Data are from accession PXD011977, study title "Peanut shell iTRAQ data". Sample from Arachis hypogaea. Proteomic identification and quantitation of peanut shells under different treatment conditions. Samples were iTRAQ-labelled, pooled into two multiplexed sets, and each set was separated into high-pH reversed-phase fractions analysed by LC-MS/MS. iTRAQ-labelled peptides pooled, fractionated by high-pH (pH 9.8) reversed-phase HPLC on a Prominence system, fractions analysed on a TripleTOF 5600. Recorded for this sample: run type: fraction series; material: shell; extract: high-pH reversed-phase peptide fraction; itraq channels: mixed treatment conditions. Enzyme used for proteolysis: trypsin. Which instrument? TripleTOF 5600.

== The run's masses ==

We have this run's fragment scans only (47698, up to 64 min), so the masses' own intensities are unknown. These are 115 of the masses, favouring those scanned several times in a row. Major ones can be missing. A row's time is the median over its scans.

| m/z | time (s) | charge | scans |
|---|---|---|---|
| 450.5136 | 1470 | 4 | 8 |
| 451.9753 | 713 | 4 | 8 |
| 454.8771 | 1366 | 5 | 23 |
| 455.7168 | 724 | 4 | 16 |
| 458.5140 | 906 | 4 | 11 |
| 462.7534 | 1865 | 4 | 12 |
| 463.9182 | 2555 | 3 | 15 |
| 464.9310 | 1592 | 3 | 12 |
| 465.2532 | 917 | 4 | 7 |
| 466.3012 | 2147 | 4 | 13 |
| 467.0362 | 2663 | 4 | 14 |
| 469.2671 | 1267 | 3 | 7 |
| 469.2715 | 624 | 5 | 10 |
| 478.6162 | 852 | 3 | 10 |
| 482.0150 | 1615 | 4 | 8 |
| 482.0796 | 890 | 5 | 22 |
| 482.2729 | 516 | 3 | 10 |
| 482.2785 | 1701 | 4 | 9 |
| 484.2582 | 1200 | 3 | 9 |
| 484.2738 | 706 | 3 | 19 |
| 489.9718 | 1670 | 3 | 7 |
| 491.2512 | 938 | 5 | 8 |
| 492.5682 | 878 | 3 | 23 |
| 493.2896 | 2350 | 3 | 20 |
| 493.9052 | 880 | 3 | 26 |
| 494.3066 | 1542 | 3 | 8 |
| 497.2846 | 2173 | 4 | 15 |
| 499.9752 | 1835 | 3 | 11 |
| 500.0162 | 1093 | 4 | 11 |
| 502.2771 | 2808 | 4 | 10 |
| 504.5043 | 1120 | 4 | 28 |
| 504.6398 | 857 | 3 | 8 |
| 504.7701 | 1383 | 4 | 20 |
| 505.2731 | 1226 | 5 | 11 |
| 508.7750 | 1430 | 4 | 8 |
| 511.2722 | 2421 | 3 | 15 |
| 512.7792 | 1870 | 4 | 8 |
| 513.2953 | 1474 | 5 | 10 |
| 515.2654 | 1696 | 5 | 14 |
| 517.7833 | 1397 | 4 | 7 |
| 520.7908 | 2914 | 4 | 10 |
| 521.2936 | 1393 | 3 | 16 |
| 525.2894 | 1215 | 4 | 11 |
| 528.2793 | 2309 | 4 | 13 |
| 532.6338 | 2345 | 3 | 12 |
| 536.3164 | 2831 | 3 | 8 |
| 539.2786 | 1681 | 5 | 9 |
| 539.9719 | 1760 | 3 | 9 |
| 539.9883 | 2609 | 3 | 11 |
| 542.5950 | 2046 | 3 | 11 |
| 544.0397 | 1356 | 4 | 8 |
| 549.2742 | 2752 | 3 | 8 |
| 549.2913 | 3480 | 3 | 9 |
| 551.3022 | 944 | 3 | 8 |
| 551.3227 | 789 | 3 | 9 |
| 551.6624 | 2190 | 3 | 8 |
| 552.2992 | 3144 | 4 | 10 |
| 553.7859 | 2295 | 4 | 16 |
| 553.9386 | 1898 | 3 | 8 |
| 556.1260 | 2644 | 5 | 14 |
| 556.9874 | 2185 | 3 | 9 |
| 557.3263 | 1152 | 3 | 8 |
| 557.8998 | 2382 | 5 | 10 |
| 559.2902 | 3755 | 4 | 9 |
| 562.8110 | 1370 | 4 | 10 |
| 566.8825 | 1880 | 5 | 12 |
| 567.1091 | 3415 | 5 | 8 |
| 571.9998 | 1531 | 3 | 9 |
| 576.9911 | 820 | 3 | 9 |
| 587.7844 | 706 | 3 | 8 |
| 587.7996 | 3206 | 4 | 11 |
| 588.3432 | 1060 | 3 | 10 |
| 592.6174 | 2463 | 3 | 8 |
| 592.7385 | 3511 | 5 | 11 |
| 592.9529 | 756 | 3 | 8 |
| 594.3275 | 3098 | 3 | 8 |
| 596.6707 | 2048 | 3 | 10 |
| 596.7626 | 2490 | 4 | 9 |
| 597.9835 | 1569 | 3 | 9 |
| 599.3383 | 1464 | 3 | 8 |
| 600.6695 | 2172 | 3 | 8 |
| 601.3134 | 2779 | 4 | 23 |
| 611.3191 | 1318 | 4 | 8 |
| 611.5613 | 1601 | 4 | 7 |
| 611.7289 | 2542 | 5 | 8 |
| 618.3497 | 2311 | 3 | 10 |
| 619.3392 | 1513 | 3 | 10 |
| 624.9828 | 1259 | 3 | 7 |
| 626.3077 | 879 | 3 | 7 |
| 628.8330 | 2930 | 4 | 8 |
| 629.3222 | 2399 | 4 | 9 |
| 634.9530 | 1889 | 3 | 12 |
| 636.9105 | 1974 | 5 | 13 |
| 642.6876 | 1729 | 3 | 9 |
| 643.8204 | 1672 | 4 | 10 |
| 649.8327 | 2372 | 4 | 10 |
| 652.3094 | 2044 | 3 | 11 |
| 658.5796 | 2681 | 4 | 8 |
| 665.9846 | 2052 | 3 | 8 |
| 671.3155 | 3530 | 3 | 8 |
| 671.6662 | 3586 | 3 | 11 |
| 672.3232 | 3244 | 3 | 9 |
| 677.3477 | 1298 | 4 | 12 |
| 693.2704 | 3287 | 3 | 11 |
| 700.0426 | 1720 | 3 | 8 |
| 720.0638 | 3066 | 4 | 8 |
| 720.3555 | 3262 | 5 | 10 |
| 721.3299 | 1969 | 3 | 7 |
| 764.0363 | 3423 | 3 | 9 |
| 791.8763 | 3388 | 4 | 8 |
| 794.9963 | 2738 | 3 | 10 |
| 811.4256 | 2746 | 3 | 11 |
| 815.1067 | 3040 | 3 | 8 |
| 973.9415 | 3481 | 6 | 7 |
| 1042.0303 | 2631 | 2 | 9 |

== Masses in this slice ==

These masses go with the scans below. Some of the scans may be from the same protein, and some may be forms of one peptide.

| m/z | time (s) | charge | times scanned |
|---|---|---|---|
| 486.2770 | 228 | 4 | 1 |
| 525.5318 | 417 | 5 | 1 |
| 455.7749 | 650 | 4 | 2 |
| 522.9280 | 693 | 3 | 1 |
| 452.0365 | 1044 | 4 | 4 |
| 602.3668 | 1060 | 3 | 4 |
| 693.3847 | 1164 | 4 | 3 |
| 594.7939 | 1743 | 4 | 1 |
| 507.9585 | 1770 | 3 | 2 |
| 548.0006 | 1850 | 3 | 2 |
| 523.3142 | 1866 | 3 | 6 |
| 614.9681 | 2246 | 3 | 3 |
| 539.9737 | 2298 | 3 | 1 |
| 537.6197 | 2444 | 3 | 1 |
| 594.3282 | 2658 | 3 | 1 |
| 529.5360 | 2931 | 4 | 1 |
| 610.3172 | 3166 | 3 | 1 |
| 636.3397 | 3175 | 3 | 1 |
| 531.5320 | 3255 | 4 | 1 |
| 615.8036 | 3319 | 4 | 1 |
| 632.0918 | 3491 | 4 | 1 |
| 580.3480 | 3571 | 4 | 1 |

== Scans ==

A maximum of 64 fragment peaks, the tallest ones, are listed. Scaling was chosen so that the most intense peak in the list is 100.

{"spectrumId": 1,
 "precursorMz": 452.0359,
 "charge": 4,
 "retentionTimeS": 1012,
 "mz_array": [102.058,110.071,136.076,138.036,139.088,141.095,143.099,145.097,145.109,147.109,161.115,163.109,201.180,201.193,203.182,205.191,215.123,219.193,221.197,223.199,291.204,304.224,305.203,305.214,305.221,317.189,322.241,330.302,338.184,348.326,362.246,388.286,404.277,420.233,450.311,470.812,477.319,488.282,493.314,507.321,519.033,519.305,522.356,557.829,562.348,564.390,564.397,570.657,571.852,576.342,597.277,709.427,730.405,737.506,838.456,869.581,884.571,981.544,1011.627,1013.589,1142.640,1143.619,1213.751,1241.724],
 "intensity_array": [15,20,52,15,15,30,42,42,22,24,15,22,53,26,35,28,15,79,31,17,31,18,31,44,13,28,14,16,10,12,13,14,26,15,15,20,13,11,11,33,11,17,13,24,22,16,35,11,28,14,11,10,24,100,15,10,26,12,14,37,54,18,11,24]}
Putative peptide: [+304.2054]-K[+304.2054]FEEVLK[+304.2054] (0.95)
Protein: Dienelactone hydrolase domain-containing protein (Ahy_B01g055833, A0A445AX91)
Annotation: 305.214 [cleaved tag] | 507.321 [b3 2+] | 564.397 [y2] | 571.852 [b4 2+] | 737.506 [b1] | 884.571 [b2] | 1013.589 [b3] | 1142.640 [b4] | 1241.724 [b5]

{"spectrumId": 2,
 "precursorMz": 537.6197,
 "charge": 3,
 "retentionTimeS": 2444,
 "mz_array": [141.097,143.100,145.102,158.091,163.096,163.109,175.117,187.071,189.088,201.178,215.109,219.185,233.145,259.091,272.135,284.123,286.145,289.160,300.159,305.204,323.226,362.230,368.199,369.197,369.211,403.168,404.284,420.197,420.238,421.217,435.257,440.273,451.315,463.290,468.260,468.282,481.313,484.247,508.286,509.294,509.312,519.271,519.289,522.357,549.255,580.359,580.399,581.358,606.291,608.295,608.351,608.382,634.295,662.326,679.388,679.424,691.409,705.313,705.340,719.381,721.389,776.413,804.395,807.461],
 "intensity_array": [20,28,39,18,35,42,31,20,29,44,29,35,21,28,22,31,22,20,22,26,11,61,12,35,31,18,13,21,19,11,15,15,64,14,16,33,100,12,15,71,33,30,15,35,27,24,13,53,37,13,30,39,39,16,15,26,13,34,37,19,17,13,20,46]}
Putative peptide: [+304.2054]-GFVAQVADVMGGR (0.99)
Protein: Peptidyl-prolyl cis-trans isomerase (Ahy_A05g024539, A0A445D605)
Annotation: 158.091 [y1-NH3] | 175.117 [y1] | 215.109 [y2-NH3] | 272.135 [y3-NH3] | 289.160 [y3] | 362.230 [b1] | 403.168 [y4-NH3] | 420.197 [y4] | 481.313 [a2] | 509.294 [b2] | 519.271 [y5] | 580.359 [a3] | 608.382 [b3] | 634.295 [y6] | 679.424 [b4] | 705.340 [y7] | 804.395 [y8] | 807.461 [b5]

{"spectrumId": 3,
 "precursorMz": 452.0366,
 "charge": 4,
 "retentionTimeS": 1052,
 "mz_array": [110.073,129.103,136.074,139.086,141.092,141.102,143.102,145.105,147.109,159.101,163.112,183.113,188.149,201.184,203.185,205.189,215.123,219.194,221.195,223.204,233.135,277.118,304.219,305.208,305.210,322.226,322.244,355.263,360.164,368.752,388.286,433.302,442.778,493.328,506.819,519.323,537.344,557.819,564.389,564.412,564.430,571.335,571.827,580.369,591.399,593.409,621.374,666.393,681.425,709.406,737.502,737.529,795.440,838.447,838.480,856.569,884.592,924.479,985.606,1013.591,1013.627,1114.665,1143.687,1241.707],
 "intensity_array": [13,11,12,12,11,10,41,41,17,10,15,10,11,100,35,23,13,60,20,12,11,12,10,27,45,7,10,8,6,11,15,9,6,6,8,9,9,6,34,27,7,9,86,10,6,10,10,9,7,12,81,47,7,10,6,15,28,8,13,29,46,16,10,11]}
The same precursor as scan 1. Recurring here: that scan's b1, b2 and b5.
Putative peptide: [+304.2054]-K[+304.2054]FEEVLK[+304.2054] (0.95)
Protein: Dienelactone hydrolase domain-containing protein (Ahy_B01g055833, A0A445AX91)
Annotation: 305.210 [cleaved tag] | 433.302 [y1-H2O] | 442.778 [b2 2+] | 564.412 [y2] | 571.827 [b4 2+] | 621.374 [b5 2+] | 737.502 [b1] | 856.569 [a2] | 884.592 [b2] | 985.606 [a3] | 1013.627 [b3] | 1241.707 [b5]

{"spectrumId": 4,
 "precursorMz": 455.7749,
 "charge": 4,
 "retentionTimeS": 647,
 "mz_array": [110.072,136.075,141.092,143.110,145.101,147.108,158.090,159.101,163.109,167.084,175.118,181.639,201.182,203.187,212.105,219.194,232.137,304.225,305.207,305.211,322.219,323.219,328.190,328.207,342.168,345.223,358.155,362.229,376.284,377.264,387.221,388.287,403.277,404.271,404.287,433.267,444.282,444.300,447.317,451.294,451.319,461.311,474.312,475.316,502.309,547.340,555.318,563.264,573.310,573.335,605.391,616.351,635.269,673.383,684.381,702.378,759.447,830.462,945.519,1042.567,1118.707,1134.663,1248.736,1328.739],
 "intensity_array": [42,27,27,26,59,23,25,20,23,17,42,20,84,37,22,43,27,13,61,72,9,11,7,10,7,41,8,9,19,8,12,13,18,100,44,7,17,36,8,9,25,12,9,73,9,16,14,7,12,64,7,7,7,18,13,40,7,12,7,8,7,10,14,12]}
Putative peptide: [+304.2054]-VAPNK[+304.2054]EEVLGR (0.99)
Protein: C2 domain-containing protein (Ahy_A02g007528, A0A445ECN7)
Annotation: 158.090 [y1-NH3] | 175.118 [y1] | 232.137 [y2] | 305.211 [cleaved tag] | 328.190 [y3-NH3] | 345.223 [y3] | 358.155 [int(EEV)] | 376.284 [a1] | 404.287 [b1] | 444.300 [y4] | 447.317 [a2] | 475.316 [b2] | 555.318 [y5-H2O] | 573.335 [y5] | 616.351 [y8-NH3 2+] | 673.383 [y9 2+] | 684.381 [y6-H2O] | 702.378 [y6] | 1118.707 [b5] | 1134.663 [y7] | 1248.736 [y8] | 1328.739 [y9-NH3]

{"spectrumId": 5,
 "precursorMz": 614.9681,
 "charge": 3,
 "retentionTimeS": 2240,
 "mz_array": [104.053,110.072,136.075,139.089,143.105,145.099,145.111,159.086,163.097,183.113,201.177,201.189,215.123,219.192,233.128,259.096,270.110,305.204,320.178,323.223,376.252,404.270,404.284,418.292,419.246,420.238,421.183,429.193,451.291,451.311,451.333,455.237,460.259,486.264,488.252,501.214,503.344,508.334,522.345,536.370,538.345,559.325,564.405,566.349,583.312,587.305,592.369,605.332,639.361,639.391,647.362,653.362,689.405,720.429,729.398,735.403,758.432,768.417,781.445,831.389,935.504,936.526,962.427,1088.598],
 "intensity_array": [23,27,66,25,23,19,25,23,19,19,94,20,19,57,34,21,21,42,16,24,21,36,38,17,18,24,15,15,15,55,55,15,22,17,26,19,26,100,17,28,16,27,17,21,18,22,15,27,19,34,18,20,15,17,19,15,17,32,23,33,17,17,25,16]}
Putative peptide: VGPYAVEDMIEMGK[+304.2054] (0.99)
Protein: Porphobilinogen deaminase, chloroplastic (Ahy_A05g024754, A0A445D6W1)
Annotation: 104.053 [imm M] | 136.075 [imm Y] | 139.089 [b2-H2O] | 451.311 [y1] | 460.259 [a5] | 488.252 [b5] | 508.334 [y2] | 559.325 [a6] | 587.305 [b6] | 639.391 [y3] | 768.417 [y4] | 831.389 [b8] | 962.427 [b9]

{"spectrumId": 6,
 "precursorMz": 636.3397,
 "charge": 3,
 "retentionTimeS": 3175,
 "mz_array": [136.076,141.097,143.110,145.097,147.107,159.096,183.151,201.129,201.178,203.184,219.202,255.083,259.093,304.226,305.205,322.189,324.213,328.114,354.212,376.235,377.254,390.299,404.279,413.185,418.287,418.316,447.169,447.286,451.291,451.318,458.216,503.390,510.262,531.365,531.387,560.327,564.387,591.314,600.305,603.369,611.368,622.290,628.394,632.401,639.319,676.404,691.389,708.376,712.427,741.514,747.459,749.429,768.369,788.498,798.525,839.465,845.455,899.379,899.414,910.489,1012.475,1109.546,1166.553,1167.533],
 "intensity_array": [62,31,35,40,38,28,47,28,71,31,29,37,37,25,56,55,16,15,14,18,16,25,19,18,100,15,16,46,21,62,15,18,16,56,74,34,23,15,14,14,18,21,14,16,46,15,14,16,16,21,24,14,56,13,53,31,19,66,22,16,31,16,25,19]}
Putative peptide: [+304.2054]-ILPIGPLMESTEFR (0.95)
Protein: Glycosyltransferase N-terminal domain-containing protein (Ahy_B04g073169, A0A444ZPQ6)
Annotation: 322.189 [y2] | 390.299 [a1] | 418.287 [b1] | 447.169 [int(ESTE)] | 503.390 [a2] | 531.387 [b2] | 622.290 [y5-NH3] | 639.319 [y5] | 741.514 [b4] | 768.369 [y6] | 798.525 [b5] | 899.379 [y7] | 1012.475 [y8] | 1109.546 [y9] | 1166.553 [y10]

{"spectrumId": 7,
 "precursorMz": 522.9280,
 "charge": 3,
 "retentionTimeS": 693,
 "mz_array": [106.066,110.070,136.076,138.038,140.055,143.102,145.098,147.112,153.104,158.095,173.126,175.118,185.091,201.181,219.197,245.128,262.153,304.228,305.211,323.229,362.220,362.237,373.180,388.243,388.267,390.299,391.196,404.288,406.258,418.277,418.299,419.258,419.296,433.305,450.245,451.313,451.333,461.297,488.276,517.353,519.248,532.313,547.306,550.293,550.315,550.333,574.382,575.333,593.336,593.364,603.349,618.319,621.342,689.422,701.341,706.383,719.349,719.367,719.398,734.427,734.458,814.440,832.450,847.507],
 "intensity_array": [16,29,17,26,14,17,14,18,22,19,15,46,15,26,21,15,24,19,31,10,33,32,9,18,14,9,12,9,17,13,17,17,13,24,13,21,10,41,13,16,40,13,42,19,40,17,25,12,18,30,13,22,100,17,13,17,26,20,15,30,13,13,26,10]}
Putative peptide: [+304.2054]-GMQLSQNQNSR (0.85)
Protein: Large ribosomal subunit protein mL46 (Ahy_A02g009848, A0A445EIJ3)
Annotation: 158.095 [y1-NH3] | 175.118 [y1] | 245.128 [y2-NH3] | 262.153 [y2] | 305.211 [cleaved tag] | 362.237 [b1] | 593.336 [a3] | 621.342 [b3] | 734.427 [b4]

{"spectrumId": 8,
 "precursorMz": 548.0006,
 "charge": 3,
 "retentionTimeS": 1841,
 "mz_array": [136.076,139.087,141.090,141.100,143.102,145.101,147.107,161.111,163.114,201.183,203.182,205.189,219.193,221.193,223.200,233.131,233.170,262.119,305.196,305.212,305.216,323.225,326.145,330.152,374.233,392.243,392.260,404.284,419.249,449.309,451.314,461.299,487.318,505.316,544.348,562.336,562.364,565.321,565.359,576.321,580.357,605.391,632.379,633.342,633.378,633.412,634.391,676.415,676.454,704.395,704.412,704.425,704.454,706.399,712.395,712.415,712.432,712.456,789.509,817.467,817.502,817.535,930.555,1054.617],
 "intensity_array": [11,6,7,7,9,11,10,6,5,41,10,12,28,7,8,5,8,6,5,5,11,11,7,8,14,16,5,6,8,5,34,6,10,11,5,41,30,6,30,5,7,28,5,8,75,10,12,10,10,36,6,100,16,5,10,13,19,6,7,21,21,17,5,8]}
Putative peptide: [+304.2054]-SLGAAIIFNK[+304.2054] (0.99)
Protein: Aquaporin (Ahy_B07g087877, A0A444YD85)
Annotation: 262.119 [int(FN)] | 305.212 [cleaved tag] | 392.243 [b1] | 451.314 [y1] | 461.299 [y5-NH3 2+] | 487.318 [b2-H2O] | 505.316 [b2] | 544.348 [b3-H2O] | 562.336 [b3] | 565.359 [y2] | 605.391 [a4] | 633.378 [b4] | 634.391 [b4 isotope] | 676.415 [a5] | 704.425 [b5] | 712.432 [y3] | 789.509 [a6] | 817.502 [b6] | 930.555 [b7]

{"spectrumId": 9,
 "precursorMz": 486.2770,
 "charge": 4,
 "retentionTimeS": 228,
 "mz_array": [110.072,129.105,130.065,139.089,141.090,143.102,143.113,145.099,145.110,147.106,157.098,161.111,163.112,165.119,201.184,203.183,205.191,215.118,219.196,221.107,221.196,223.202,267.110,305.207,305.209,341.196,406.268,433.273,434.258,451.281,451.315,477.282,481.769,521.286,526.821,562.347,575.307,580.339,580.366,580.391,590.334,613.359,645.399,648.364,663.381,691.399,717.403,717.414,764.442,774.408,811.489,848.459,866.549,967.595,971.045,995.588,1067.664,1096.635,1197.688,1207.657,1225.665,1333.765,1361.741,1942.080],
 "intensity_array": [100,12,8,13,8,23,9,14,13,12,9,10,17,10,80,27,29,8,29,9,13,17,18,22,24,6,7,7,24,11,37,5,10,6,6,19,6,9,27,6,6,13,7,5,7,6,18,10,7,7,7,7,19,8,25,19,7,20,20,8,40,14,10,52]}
Putative peptide: [+304.2054]-EK[+304.2054]ETEHEK[+304.2054] (0.99)
Protein: BAG domain-containing protein (Ahy_B03g067376, A0A445A6Q1)
Annotation: 110.072 [imm H] | 305.209 [cleaved tag] | 434.258 [b1] | 451.315 [y1] | 481.769 [parent-H2O 4+] | 562.347 [y2-H2O] | 580.366 [y2] | 717.414 [y3] | 866.549 [b2] | 967.595 [a3] | 995.588 [b3] | 1096.635 [b4] | 1197.688 [a5] | 1207.657 [b5-H2O] | 1225.665 [b5] | 1942.080 [parent]

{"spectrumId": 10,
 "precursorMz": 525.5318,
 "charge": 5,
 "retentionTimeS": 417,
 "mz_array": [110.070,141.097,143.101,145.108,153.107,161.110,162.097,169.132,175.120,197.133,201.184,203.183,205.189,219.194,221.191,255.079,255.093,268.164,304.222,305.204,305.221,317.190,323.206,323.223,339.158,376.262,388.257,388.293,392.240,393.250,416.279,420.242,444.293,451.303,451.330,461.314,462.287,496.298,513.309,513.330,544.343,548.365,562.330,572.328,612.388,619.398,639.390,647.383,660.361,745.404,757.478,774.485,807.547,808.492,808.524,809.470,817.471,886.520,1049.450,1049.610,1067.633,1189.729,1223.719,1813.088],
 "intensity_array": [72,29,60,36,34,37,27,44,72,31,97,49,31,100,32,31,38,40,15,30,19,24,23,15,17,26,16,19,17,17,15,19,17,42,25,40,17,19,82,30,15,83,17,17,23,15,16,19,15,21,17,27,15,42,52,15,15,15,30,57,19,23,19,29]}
Putative peptide: [+304.2054]-RQPAK[+304.2054]PPK[+304.2054]PVVPVAAR (0.99)
Protein: Protein kinase domain-containing protein (Ahy_A01g000383, A0A445EKE5)
Annotation: 175.120 [y1] | 317.190 [y3] | 461.314 [b1] | 496.298 [y5-NH3] | 513.309 [y5] | 572.328 [b2-NH3] | 612.388 [y6] | 757.478 [b4] | 808.492 [y8] | 1189.729 [b5]

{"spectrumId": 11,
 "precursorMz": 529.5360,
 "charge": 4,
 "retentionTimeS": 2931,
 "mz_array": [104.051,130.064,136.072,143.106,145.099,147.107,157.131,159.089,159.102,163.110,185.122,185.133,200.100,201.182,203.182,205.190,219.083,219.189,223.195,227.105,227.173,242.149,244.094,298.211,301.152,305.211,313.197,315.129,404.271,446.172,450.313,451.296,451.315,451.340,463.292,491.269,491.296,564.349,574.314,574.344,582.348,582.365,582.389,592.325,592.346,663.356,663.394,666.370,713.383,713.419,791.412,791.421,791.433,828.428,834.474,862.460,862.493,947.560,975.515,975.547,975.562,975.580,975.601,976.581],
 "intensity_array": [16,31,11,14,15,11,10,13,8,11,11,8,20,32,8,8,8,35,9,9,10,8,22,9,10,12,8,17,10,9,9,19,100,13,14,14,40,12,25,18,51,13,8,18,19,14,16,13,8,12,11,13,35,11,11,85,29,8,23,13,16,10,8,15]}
Putative peptide: [+304.2054]-WTAQALLAGADMMK[+304.2054] (0.99)
Protein: Eukaryotic translation initiation factor 3 subunit D (Ahy_A10g051089, A0A444WYH7)
Annotation: 104.051 [imm M] | 159.089 [imm W] | 200.100 [int(AGA)] | 242.149 [int(LAG)] | 244.094 [int(GAD)] | 298.211 [int(ALL)] | 301.152 [int(TAQ)] | 305.211 [cleaved tag] | 315.129 [int(AGAD)] | 451.315 [y1] | 463.292 [a1] | 491.296 [b1] | 564.349 [a2] | 574.344 [b2-H2O] | 582.365 [y2] | 592.346 [b2] | 663.394 [b3] | 713.383 [y3] | 791.433 [b4] | 828.428 [y4] | 834.474 [a5] | 862.460 [b5] | 947.560 [a6] | 975.562 [b6] | 976.581 [b6 isotope]

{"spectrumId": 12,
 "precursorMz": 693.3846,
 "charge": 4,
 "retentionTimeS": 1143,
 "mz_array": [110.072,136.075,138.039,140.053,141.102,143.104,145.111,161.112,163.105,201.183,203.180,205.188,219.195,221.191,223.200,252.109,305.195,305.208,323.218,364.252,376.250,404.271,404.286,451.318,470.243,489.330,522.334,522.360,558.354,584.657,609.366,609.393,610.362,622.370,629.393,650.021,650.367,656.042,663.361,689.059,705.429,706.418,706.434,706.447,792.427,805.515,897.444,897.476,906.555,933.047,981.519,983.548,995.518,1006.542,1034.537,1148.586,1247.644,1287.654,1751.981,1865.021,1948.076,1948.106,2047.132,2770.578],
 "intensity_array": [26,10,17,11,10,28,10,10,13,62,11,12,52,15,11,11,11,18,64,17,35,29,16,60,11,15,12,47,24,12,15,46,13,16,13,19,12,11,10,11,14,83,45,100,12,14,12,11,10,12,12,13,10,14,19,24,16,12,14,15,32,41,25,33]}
Putative peptide: not identified

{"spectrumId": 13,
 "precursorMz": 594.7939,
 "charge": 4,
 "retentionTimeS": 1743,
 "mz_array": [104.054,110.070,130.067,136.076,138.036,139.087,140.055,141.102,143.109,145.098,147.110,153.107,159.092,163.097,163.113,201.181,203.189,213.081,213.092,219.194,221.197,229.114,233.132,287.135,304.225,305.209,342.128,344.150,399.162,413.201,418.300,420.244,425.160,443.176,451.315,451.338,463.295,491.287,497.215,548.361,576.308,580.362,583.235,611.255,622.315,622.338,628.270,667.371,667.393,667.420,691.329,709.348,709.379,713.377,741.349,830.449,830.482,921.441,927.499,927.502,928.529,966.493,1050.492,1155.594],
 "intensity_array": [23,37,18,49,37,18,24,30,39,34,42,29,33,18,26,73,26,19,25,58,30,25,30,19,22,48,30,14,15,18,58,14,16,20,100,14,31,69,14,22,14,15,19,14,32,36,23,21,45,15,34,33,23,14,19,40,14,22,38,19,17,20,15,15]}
Putative peptide: [+304.2054]-WMSPDETANIPYSEK[+304.2054] (0.99)
Protein: Manganese-transporting ATPase PDR2 (Ahy_A08g041056, A0A445C1J5)
Annotation: 104.054 [imm M] | 136.076 [imm Y] | 159.092 [imm W] | 287.135 [int(TAN)] | 305.209 [cleaved tag] | 342.128 [int(PDE)] | 443.176 [int(PDET)] | 451.315 [y1] | 463.295 [a1] | 491.287 [b1] | 580.362 [y2] | 622.338 [b2] | 667.393 [y3] | 691.329 [b3-H2O] | 709.379 [b3] | 830.449 [y4] | 921.441 [b5] | 927.502 [y5] | 1050.492 [b6]

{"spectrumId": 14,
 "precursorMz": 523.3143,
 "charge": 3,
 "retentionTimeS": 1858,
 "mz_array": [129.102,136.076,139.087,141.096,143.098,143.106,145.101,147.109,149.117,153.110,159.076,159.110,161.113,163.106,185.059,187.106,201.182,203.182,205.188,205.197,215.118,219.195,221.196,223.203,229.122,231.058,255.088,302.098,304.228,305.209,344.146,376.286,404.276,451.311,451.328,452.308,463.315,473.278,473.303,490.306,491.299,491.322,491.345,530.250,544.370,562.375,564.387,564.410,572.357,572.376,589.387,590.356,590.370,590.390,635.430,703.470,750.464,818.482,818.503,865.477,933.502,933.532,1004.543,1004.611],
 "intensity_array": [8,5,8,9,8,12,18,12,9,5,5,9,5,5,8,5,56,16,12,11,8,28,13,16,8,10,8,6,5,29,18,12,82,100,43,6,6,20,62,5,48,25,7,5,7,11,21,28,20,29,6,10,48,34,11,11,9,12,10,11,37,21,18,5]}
Putative peptide: [+304.2054]-VSVLN[+0.9840]DALK[+304.2054] (0.98)
Protein: 30S ribosomal protein S8, chloroplastic (Ahy_B09g100076, A0A444XVM3)
Annotation: 159.110 [int(SV-CO)] | 187.106 [int(SV)] | 231.058 [int(N[+0.9840]D)] | 302.098 [int(N[+0.9840]DA)] | 305.209 [cleaved tag] | 344.146 [int(LN[+0.9840]D)] | 376.286 [a1] | 404.276 [b1] | 451.311 [y1] | 452.308 [y1 isotope] | 463.315 [a2] | 473.303 [b2-H2O] | 491.322 [b2] | 562.375 [a3] | 564.410 [y2] | 572.376 [b3-H2O] | 590.390 [b3] | 635.430 [y3] | 703.470 [b4] | 750.464 [y4] | 818.482 [b5] | 865.477 [y5] | 933.532 [b6] | 1004.543 [b7]

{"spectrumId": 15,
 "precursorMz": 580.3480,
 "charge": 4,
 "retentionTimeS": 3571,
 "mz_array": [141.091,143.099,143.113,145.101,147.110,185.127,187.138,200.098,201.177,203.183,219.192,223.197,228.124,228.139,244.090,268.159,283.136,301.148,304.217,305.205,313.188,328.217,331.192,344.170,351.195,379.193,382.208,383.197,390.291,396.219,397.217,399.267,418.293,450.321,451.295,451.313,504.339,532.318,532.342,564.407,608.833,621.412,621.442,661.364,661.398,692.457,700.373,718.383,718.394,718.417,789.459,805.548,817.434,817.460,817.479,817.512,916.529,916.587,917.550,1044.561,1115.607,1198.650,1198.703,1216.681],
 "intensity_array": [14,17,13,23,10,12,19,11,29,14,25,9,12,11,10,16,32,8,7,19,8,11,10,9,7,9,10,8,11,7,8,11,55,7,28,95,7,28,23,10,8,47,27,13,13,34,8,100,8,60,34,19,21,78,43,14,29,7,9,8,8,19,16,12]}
Putative peptide: [+304.2054]-LNEGVVQATLLALAGLK[+304.2054] (0.99)
Protein: Porphobilinogen deaminase, chloroplastic (Ahy_A05g024754, A0A445D6W1)
Annotation: 283.136 [int(QAT-H2O)] | 301.148 [int(QAT)] | 313.188 [int(ALAG)] | 328.217 [int(TLL)] | 390.291 [a1] | 418.293 [b1] | 451.313 [y1] | 504.339 [a2] | 532.342 [b2] | 564.407 [y2] | 621.412 [y3] | 661.398 [b3] | 692.457 [y4] | 700.373 [b4-H2O] | 718.394 [b4] | 805.548 [y5] | 817.479 [b5] | 916.529 [b6] | 1044.561 [b7] | 1115.607 [b8] | 1198.650 [b9-H2O] | 1216.681 [b9]

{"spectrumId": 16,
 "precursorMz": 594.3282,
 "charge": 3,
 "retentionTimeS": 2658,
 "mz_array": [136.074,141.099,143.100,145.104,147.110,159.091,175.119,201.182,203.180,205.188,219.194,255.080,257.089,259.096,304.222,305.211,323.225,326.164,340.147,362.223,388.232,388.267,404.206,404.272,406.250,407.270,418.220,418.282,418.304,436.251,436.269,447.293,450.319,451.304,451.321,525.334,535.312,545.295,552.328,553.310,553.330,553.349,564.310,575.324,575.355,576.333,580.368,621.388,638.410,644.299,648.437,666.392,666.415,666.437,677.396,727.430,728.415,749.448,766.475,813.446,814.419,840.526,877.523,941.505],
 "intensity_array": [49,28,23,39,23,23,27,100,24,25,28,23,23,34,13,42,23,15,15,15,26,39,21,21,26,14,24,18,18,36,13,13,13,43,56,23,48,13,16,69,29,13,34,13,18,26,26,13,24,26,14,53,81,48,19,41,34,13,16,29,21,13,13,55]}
Putative peptide: [+304.2054]-TFLM[+15.9949]QIFEK[+304.2054] (0.99)
Protein: Hydroxymethylglutaryl-CoA synthase (Ahy_B05g079165, A0A444Z990)
Annotation: 305.211 [cleaved tag] | 406.250 [b1] | 451.321 [y1] | 525.334 [a2] | 535.312 [b2-H2O] | 553.330 [b2] | 580.368 [y2] | 638.410 [a3] | 666.415 [b3] | 727.430 [y3] | 749.448 [b4-CH4SO] | 813.446 [b4] | 840.526 [y4] | 941.505 [b5]

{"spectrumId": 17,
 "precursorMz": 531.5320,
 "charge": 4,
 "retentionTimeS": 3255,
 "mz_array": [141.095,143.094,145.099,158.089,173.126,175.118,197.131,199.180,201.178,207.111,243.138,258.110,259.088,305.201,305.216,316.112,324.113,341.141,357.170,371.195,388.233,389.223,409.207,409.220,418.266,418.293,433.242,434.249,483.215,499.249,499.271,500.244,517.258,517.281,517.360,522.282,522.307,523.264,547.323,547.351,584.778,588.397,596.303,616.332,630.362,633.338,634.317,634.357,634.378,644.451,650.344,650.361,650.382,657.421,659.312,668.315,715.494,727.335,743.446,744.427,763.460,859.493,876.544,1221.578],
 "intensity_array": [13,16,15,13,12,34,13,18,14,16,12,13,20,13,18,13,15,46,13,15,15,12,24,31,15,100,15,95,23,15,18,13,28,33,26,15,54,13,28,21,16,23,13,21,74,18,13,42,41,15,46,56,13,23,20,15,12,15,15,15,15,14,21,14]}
Putative peptide: [+304.2054]-ELSPQDAAMLIQISFR (0.99)
Protein: BAG domain-containing protein (Ahy_B03g067376, A0A445A6Q1)
Annotation: 158.089 [y1-NH3] | 175.118 [y1] | 258.110 [int(DAA)] | 305.216 [cleaved tag] | 409.220 [y3] | 434.249 [b1] | 522.307 [y4] | 547.351 [b2] | 633.338 [y5-NH3] | 634.378 [b3] | 650.361 [y5] | 763.460 [y6] | 859.493 [b5] | 876.544 [y7]

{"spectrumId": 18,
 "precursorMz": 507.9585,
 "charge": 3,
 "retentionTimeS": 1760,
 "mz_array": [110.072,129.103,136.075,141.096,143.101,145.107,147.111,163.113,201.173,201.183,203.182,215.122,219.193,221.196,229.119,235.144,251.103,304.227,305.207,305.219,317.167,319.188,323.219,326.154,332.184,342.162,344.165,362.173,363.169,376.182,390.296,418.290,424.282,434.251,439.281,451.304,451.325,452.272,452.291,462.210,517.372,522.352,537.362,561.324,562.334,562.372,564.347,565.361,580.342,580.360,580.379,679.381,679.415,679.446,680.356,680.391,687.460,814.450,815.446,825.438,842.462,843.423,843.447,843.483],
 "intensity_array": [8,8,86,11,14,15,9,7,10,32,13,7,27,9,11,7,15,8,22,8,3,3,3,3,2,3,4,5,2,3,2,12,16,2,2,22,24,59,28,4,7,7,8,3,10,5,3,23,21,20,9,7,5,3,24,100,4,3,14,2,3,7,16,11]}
Putative peptide: [+304.2054]-FIDYVEK[+304.2054] (0.99)
Protein: Nuclear matrix constituent protein 1-like protein (Ahy_Scaffold8g108475, A0A444WP11)
Annotation: 136.075 [imm Y] | 229.119 [int(ID)] | 305.207 [cleaved tag] | 424.282 [a1] | 451.325 [y1] | 452.272 [b1] | 537.362 [a2] | 562.334 [y2-H2O] | 565.361 [b2] | 580.360 [y2] | 679.415 [y3] | 680.391 [b3] | 815.446 [a4] | 825.438 [b4-H2O] | 842.462 [y4] | 843.447 [b4]

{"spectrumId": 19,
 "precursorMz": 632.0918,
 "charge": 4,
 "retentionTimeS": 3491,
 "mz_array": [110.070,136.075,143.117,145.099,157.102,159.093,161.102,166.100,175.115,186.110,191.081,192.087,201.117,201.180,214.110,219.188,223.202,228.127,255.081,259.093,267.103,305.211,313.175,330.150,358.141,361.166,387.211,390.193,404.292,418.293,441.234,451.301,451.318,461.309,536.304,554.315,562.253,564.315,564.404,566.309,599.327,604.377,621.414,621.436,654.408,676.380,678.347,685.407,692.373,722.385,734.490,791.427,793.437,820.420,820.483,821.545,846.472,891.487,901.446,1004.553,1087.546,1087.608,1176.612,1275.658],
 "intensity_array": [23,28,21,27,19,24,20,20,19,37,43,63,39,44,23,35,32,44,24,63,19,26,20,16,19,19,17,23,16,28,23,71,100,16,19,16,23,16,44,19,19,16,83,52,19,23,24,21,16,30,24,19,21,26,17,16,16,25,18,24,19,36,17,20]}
Putative peptide: unknown

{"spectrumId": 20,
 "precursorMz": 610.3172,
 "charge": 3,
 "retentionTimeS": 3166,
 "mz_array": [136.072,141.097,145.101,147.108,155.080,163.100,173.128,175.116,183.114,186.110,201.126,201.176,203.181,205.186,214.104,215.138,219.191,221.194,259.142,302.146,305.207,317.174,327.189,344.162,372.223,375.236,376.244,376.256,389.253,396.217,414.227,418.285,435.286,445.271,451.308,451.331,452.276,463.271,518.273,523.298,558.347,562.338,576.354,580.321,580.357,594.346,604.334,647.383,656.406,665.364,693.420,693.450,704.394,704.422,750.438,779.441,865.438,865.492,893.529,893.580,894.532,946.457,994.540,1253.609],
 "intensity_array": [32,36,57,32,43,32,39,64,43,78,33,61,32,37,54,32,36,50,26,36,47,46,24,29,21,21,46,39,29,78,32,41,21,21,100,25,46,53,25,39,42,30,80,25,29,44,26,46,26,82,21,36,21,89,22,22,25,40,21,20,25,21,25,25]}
Putative peptide: [+304.2054]-ASLAGMESIFELTR (0.99)
Protein: Paramyosin (Ahy_B03g062314, A0A444ZU73)
Annotation: 175.116 [y1] | 259.142 [y2-NH3] | 305.207 [cleaved tag] | 372.223 [y3-NH3] | 376.244 [b1] | 389.253 [y3] | 435.286 [a2] | 445.271 [b2-H2O] | 463.271 [b2] | 518.273 [y4] | 558.347 [b3-H2O] | 576.354 [b3] | 604.334 [parent-H2O 3+] | 647.383 [b4] | 665.364 [y5] | 704.422 [b5] | 865.492 [y7] | 946.457 [b7-H2O] | 994.540 [y8] | 1253.609 [y11]

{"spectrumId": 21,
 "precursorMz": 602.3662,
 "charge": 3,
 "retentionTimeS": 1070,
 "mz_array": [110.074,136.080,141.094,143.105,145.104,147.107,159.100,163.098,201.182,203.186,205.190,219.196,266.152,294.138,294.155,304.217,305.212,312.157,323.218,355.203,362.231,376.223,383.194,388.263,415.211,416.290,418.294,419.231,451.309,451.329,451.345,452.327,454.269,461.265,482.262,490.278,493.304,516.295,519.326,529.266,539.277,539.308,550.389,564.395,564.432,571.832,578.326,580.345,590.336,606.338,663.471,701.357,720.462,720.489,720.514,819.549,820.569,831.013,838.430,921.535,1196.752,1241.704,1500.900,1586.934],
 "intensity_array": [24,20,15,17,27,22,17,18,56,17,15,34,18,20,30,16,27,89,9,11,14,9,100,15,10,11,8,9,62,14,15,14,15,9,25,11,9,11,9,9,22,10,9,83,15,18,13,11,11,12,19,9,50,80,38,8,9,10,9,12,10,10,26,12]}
Putative peptide: [+304.2054]-K[+304.2054]FEEVLK[+304.2054] (0.95)
Protein: Dienelactone hydrolase domain-containing protein (Ahy_B01g055833, A0A445AX91)
Annotation: 451.309 [y1] | 461.265 [y5 2+] | 564.395 [y2] | 571.832 [b4 2+] | 663.471 [y3] | 921.535 [y5] | 1241.704 [b5]

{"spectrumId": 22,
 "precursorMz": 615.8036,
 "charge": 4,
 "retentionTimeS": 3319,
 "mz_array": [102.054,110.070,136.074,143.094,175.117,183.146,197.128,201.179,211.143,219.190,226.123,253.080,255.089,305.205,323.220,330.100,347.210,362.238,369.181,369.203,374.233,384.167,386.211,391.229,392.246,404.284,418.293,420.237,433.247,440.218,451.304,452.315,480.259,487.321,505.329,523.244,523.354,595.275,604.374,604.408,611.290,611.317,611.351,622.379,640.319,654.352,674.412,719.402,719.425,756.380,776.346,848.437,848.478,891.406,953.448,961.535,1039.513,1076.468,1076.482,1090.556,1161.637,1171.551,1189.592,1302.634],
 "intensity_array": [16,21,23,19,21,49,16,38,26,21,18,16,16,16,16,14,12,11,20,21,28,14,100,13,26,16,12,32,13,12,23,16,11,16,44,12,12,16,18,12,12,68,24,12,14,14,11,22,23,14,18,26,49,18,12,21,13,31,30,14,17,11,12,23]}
Putative peptide: [+304.2054]-SIVDELEAM[+15.9949]LDVVDPQPGGR (0.99)
Protein: BAG domain-containing protein (Ahy_B03g067376, A0A445A6Q1)
Annotation: 102.054 [imm E] | 175.117 [y1] | 369.181 [y4-NH3] | 386.211 [y4] | 392.246 [b1] | 440.218 [int(VDPQ)] | 487.321 [b2-H2O] | 505.329 [b2] | 604.408 [b3] | 611.317 [y6] | 719.425 [b4] | 848.478 [b5] | 961.535 [b6] | 1039.513 [y10] | 1090.556 [b7] | 1161.637 [b8]

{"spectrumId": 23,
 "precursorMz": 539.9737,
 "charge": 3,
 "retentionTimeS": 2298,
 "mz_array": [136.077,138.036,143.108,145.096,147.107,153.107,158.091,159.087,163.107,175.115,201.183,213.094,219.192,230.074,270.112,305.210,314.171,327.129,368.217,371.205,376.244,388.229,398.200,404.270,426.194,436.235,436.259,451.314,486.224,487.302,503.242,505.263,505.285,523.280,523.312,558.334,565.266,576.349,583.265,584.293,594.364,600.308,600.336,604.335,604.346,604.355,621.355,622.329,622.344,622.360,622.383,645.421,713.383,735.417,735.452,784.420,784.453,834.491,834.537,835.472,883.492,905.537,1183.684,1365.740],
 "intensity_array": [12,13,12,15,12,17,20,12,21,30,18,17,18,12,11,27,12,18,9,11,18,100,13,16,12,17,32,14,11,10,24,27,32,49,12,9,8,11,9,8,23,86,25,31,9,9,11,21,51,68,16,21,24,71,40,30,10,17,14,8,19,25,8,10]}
Putative peptide: [+304.2054]-MSVLVALPDGGVR (0.99)
Protein: Calcium-transporting ATPase (Ahy_B06g080286, A0A444YHK9)
Annotation: 158.091 [y1-NH3] | 175.115 [y1] | 230.074 [int(DGG)] | 305.210 [cleaved tag] | 314.171 [y3-NH3] | 327.129 [int(PDGG)] | 371.205 [y4-NH3] | 388.229 [y4] | 426.194 [int(PDGGV)] | 436.259 [b1] | 486.224 [y5-NH3] | 503.242 [y5] | 505.285 [b2-H2O] | 523.280 [b2] | 583.265 [y6-NH3] | 594.364 [a3] | 600.308 [y6] | 604.346 [b3-H2O] | 622.360 [b3] | 713.383 [y7] | 735.452 [b4] | 784.420 [y8] | 834.491 [b5] | 883.492 [y9] | 905.537 [b6]

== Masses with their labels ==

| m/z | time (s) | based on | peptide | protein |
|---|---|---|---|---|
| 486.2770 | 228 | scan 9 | [+304.2054]-EK[+304.2054]ETEHEK[+304.2054] | BAG domain-containing protein (A0A445A6Q1) |
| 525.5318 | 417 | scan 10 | [+304.2054]-RQPAK[+304.2054]PPK[+304.2054]PVVPVAAR | Protein kinase domain-containing protein (A0A445EKE5) |
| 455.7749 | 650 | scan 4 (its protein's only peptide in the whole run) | [+304.2054]-VAPNK[+304.2054]EEVLGR | C2 domain-containing protein (A0A445ECN7) (rests on one peptide) |
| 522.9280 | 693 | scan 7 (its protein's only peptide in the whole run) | [+304.2054]-GMQLSQNQNSR | Large ribosomal subunit protein mL46 (A0A445EIJ3) (rests on one peptide) |
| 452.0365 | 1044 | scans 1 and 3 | [+304.2054]-K[+304.2054]FEEVLK[+304.2054] | Dienelactone hydrolase domain-containing protein (A0A445AX91) |
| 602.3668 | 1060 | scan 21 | [+304.2054]-K[+304.2054]FEEVLK[+304.2054] | Dienelactone hydrolase domain-containing protein (A0A445AX91) |
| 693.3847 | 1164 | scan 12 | unassigned | - |
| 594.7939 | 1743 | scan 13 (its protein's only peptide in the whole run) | [+304.2054]-WMSPDETANIPYSEK[+304.2054] | Manganese-transporting ATPase PDR2 (A0A445C1J5) (rests on one peptide) |
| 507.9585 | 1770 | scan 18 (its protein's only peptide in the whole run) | [+304.2054]-FIDYVEK[+304.2054] | Nuclear matrix constituent protein 1-like protein (A0A444WP11) (rests on one peptide) |
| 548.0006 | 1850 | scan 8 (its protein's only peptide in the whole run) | [+304.2054]-SLGAAIIFNK[+304.2054] | Aquaporin (A0A444YD85) (rests on one peptide) |
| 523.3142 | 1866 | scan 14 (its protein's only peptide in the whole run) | [+304.2054]-VSVLN[+0.9840]DALK[+304.2054] | 30S ribosomal protein S8, chloroplastic (A0A444XVM3) (rests on one peptide) |
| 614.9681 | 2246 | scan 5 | VGPYAVEDMIEMGK[+304.2054] | Porphobilinogen deaminase, chloroplastic (A0A445D6W1) |
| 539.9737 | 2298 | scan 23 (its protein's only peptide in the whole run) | [+304.2054]-MSVLVALPDGGVR | Calcium-transporting ATPase (A0A444YHK9) (rests on one peptide) |
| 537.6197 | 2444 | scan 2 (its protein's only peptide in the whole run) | [+304.2054]-GFVAQVADVMGGR | Peptidyl-prolyl cis-trans isomerase (A0A445D605) (rests on one peptide) |
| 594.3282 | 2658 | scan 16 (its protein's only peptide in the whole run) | [+304.2054]-TFLM[+15.9949]QIFEK[+304.2054] | Hydroxymethylglutaryl-CoA synthase (A0A444Z990) (rests on one peptide) |
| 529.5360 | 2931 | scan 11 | [+304.2054]-WTAQALLAGADMMK[+304.2054] | Eukaryotic translation initiation factor 3 subunit D (A0A444WYH7) |
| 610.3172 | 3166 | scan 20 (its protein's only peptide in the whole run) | [+304.2054]-ASLAGMESIFELTR | Paramyosin (A0A444ZU73) (rests on one peptide) |
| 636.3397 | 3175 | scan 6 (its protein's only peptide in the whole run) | [+304.2054]-ILPIGPLMESTEFR | Glycosyltransferase N-terminal domain-containing protein (A0A444ZPQ6) (rests on one peptide) |
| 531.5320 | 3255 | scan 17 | [+304.2054]-ELSPQDAAMLIQISFR | BAG domain-containing protein (A0A445A6Q1) |
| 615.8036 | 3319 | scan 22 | [+304.2054]-SIVDELEAM[+15.9949]LDVVDPQPGGR | BAG domain-containing protein (A0A445A6Q1) |
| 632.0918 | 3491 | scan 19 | unassigned | - |
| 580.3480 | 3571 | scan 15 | [+304.2054]-LNEGVVQATLLALAGLK[+304.2054] | Porphobilinogen deaminase, chloroplastic (A0A445D6W1) |

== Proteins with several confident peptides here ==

- Scans 5 and 15: 2 peptides of Porphobilinogen deaminase, chloroplastic (Ahy_A05g024754, A0A445D6W1). These scans cover residues 232-248 and 394-407 of its 424 residues.
- Scans 9, 17 and 22: 3 peptides of BAG domain-containing protein (Ahy_B03g067376, A0A445A6Q1). These scans cover residues 211-218, 286-301 and 377-396 of its 440 residues.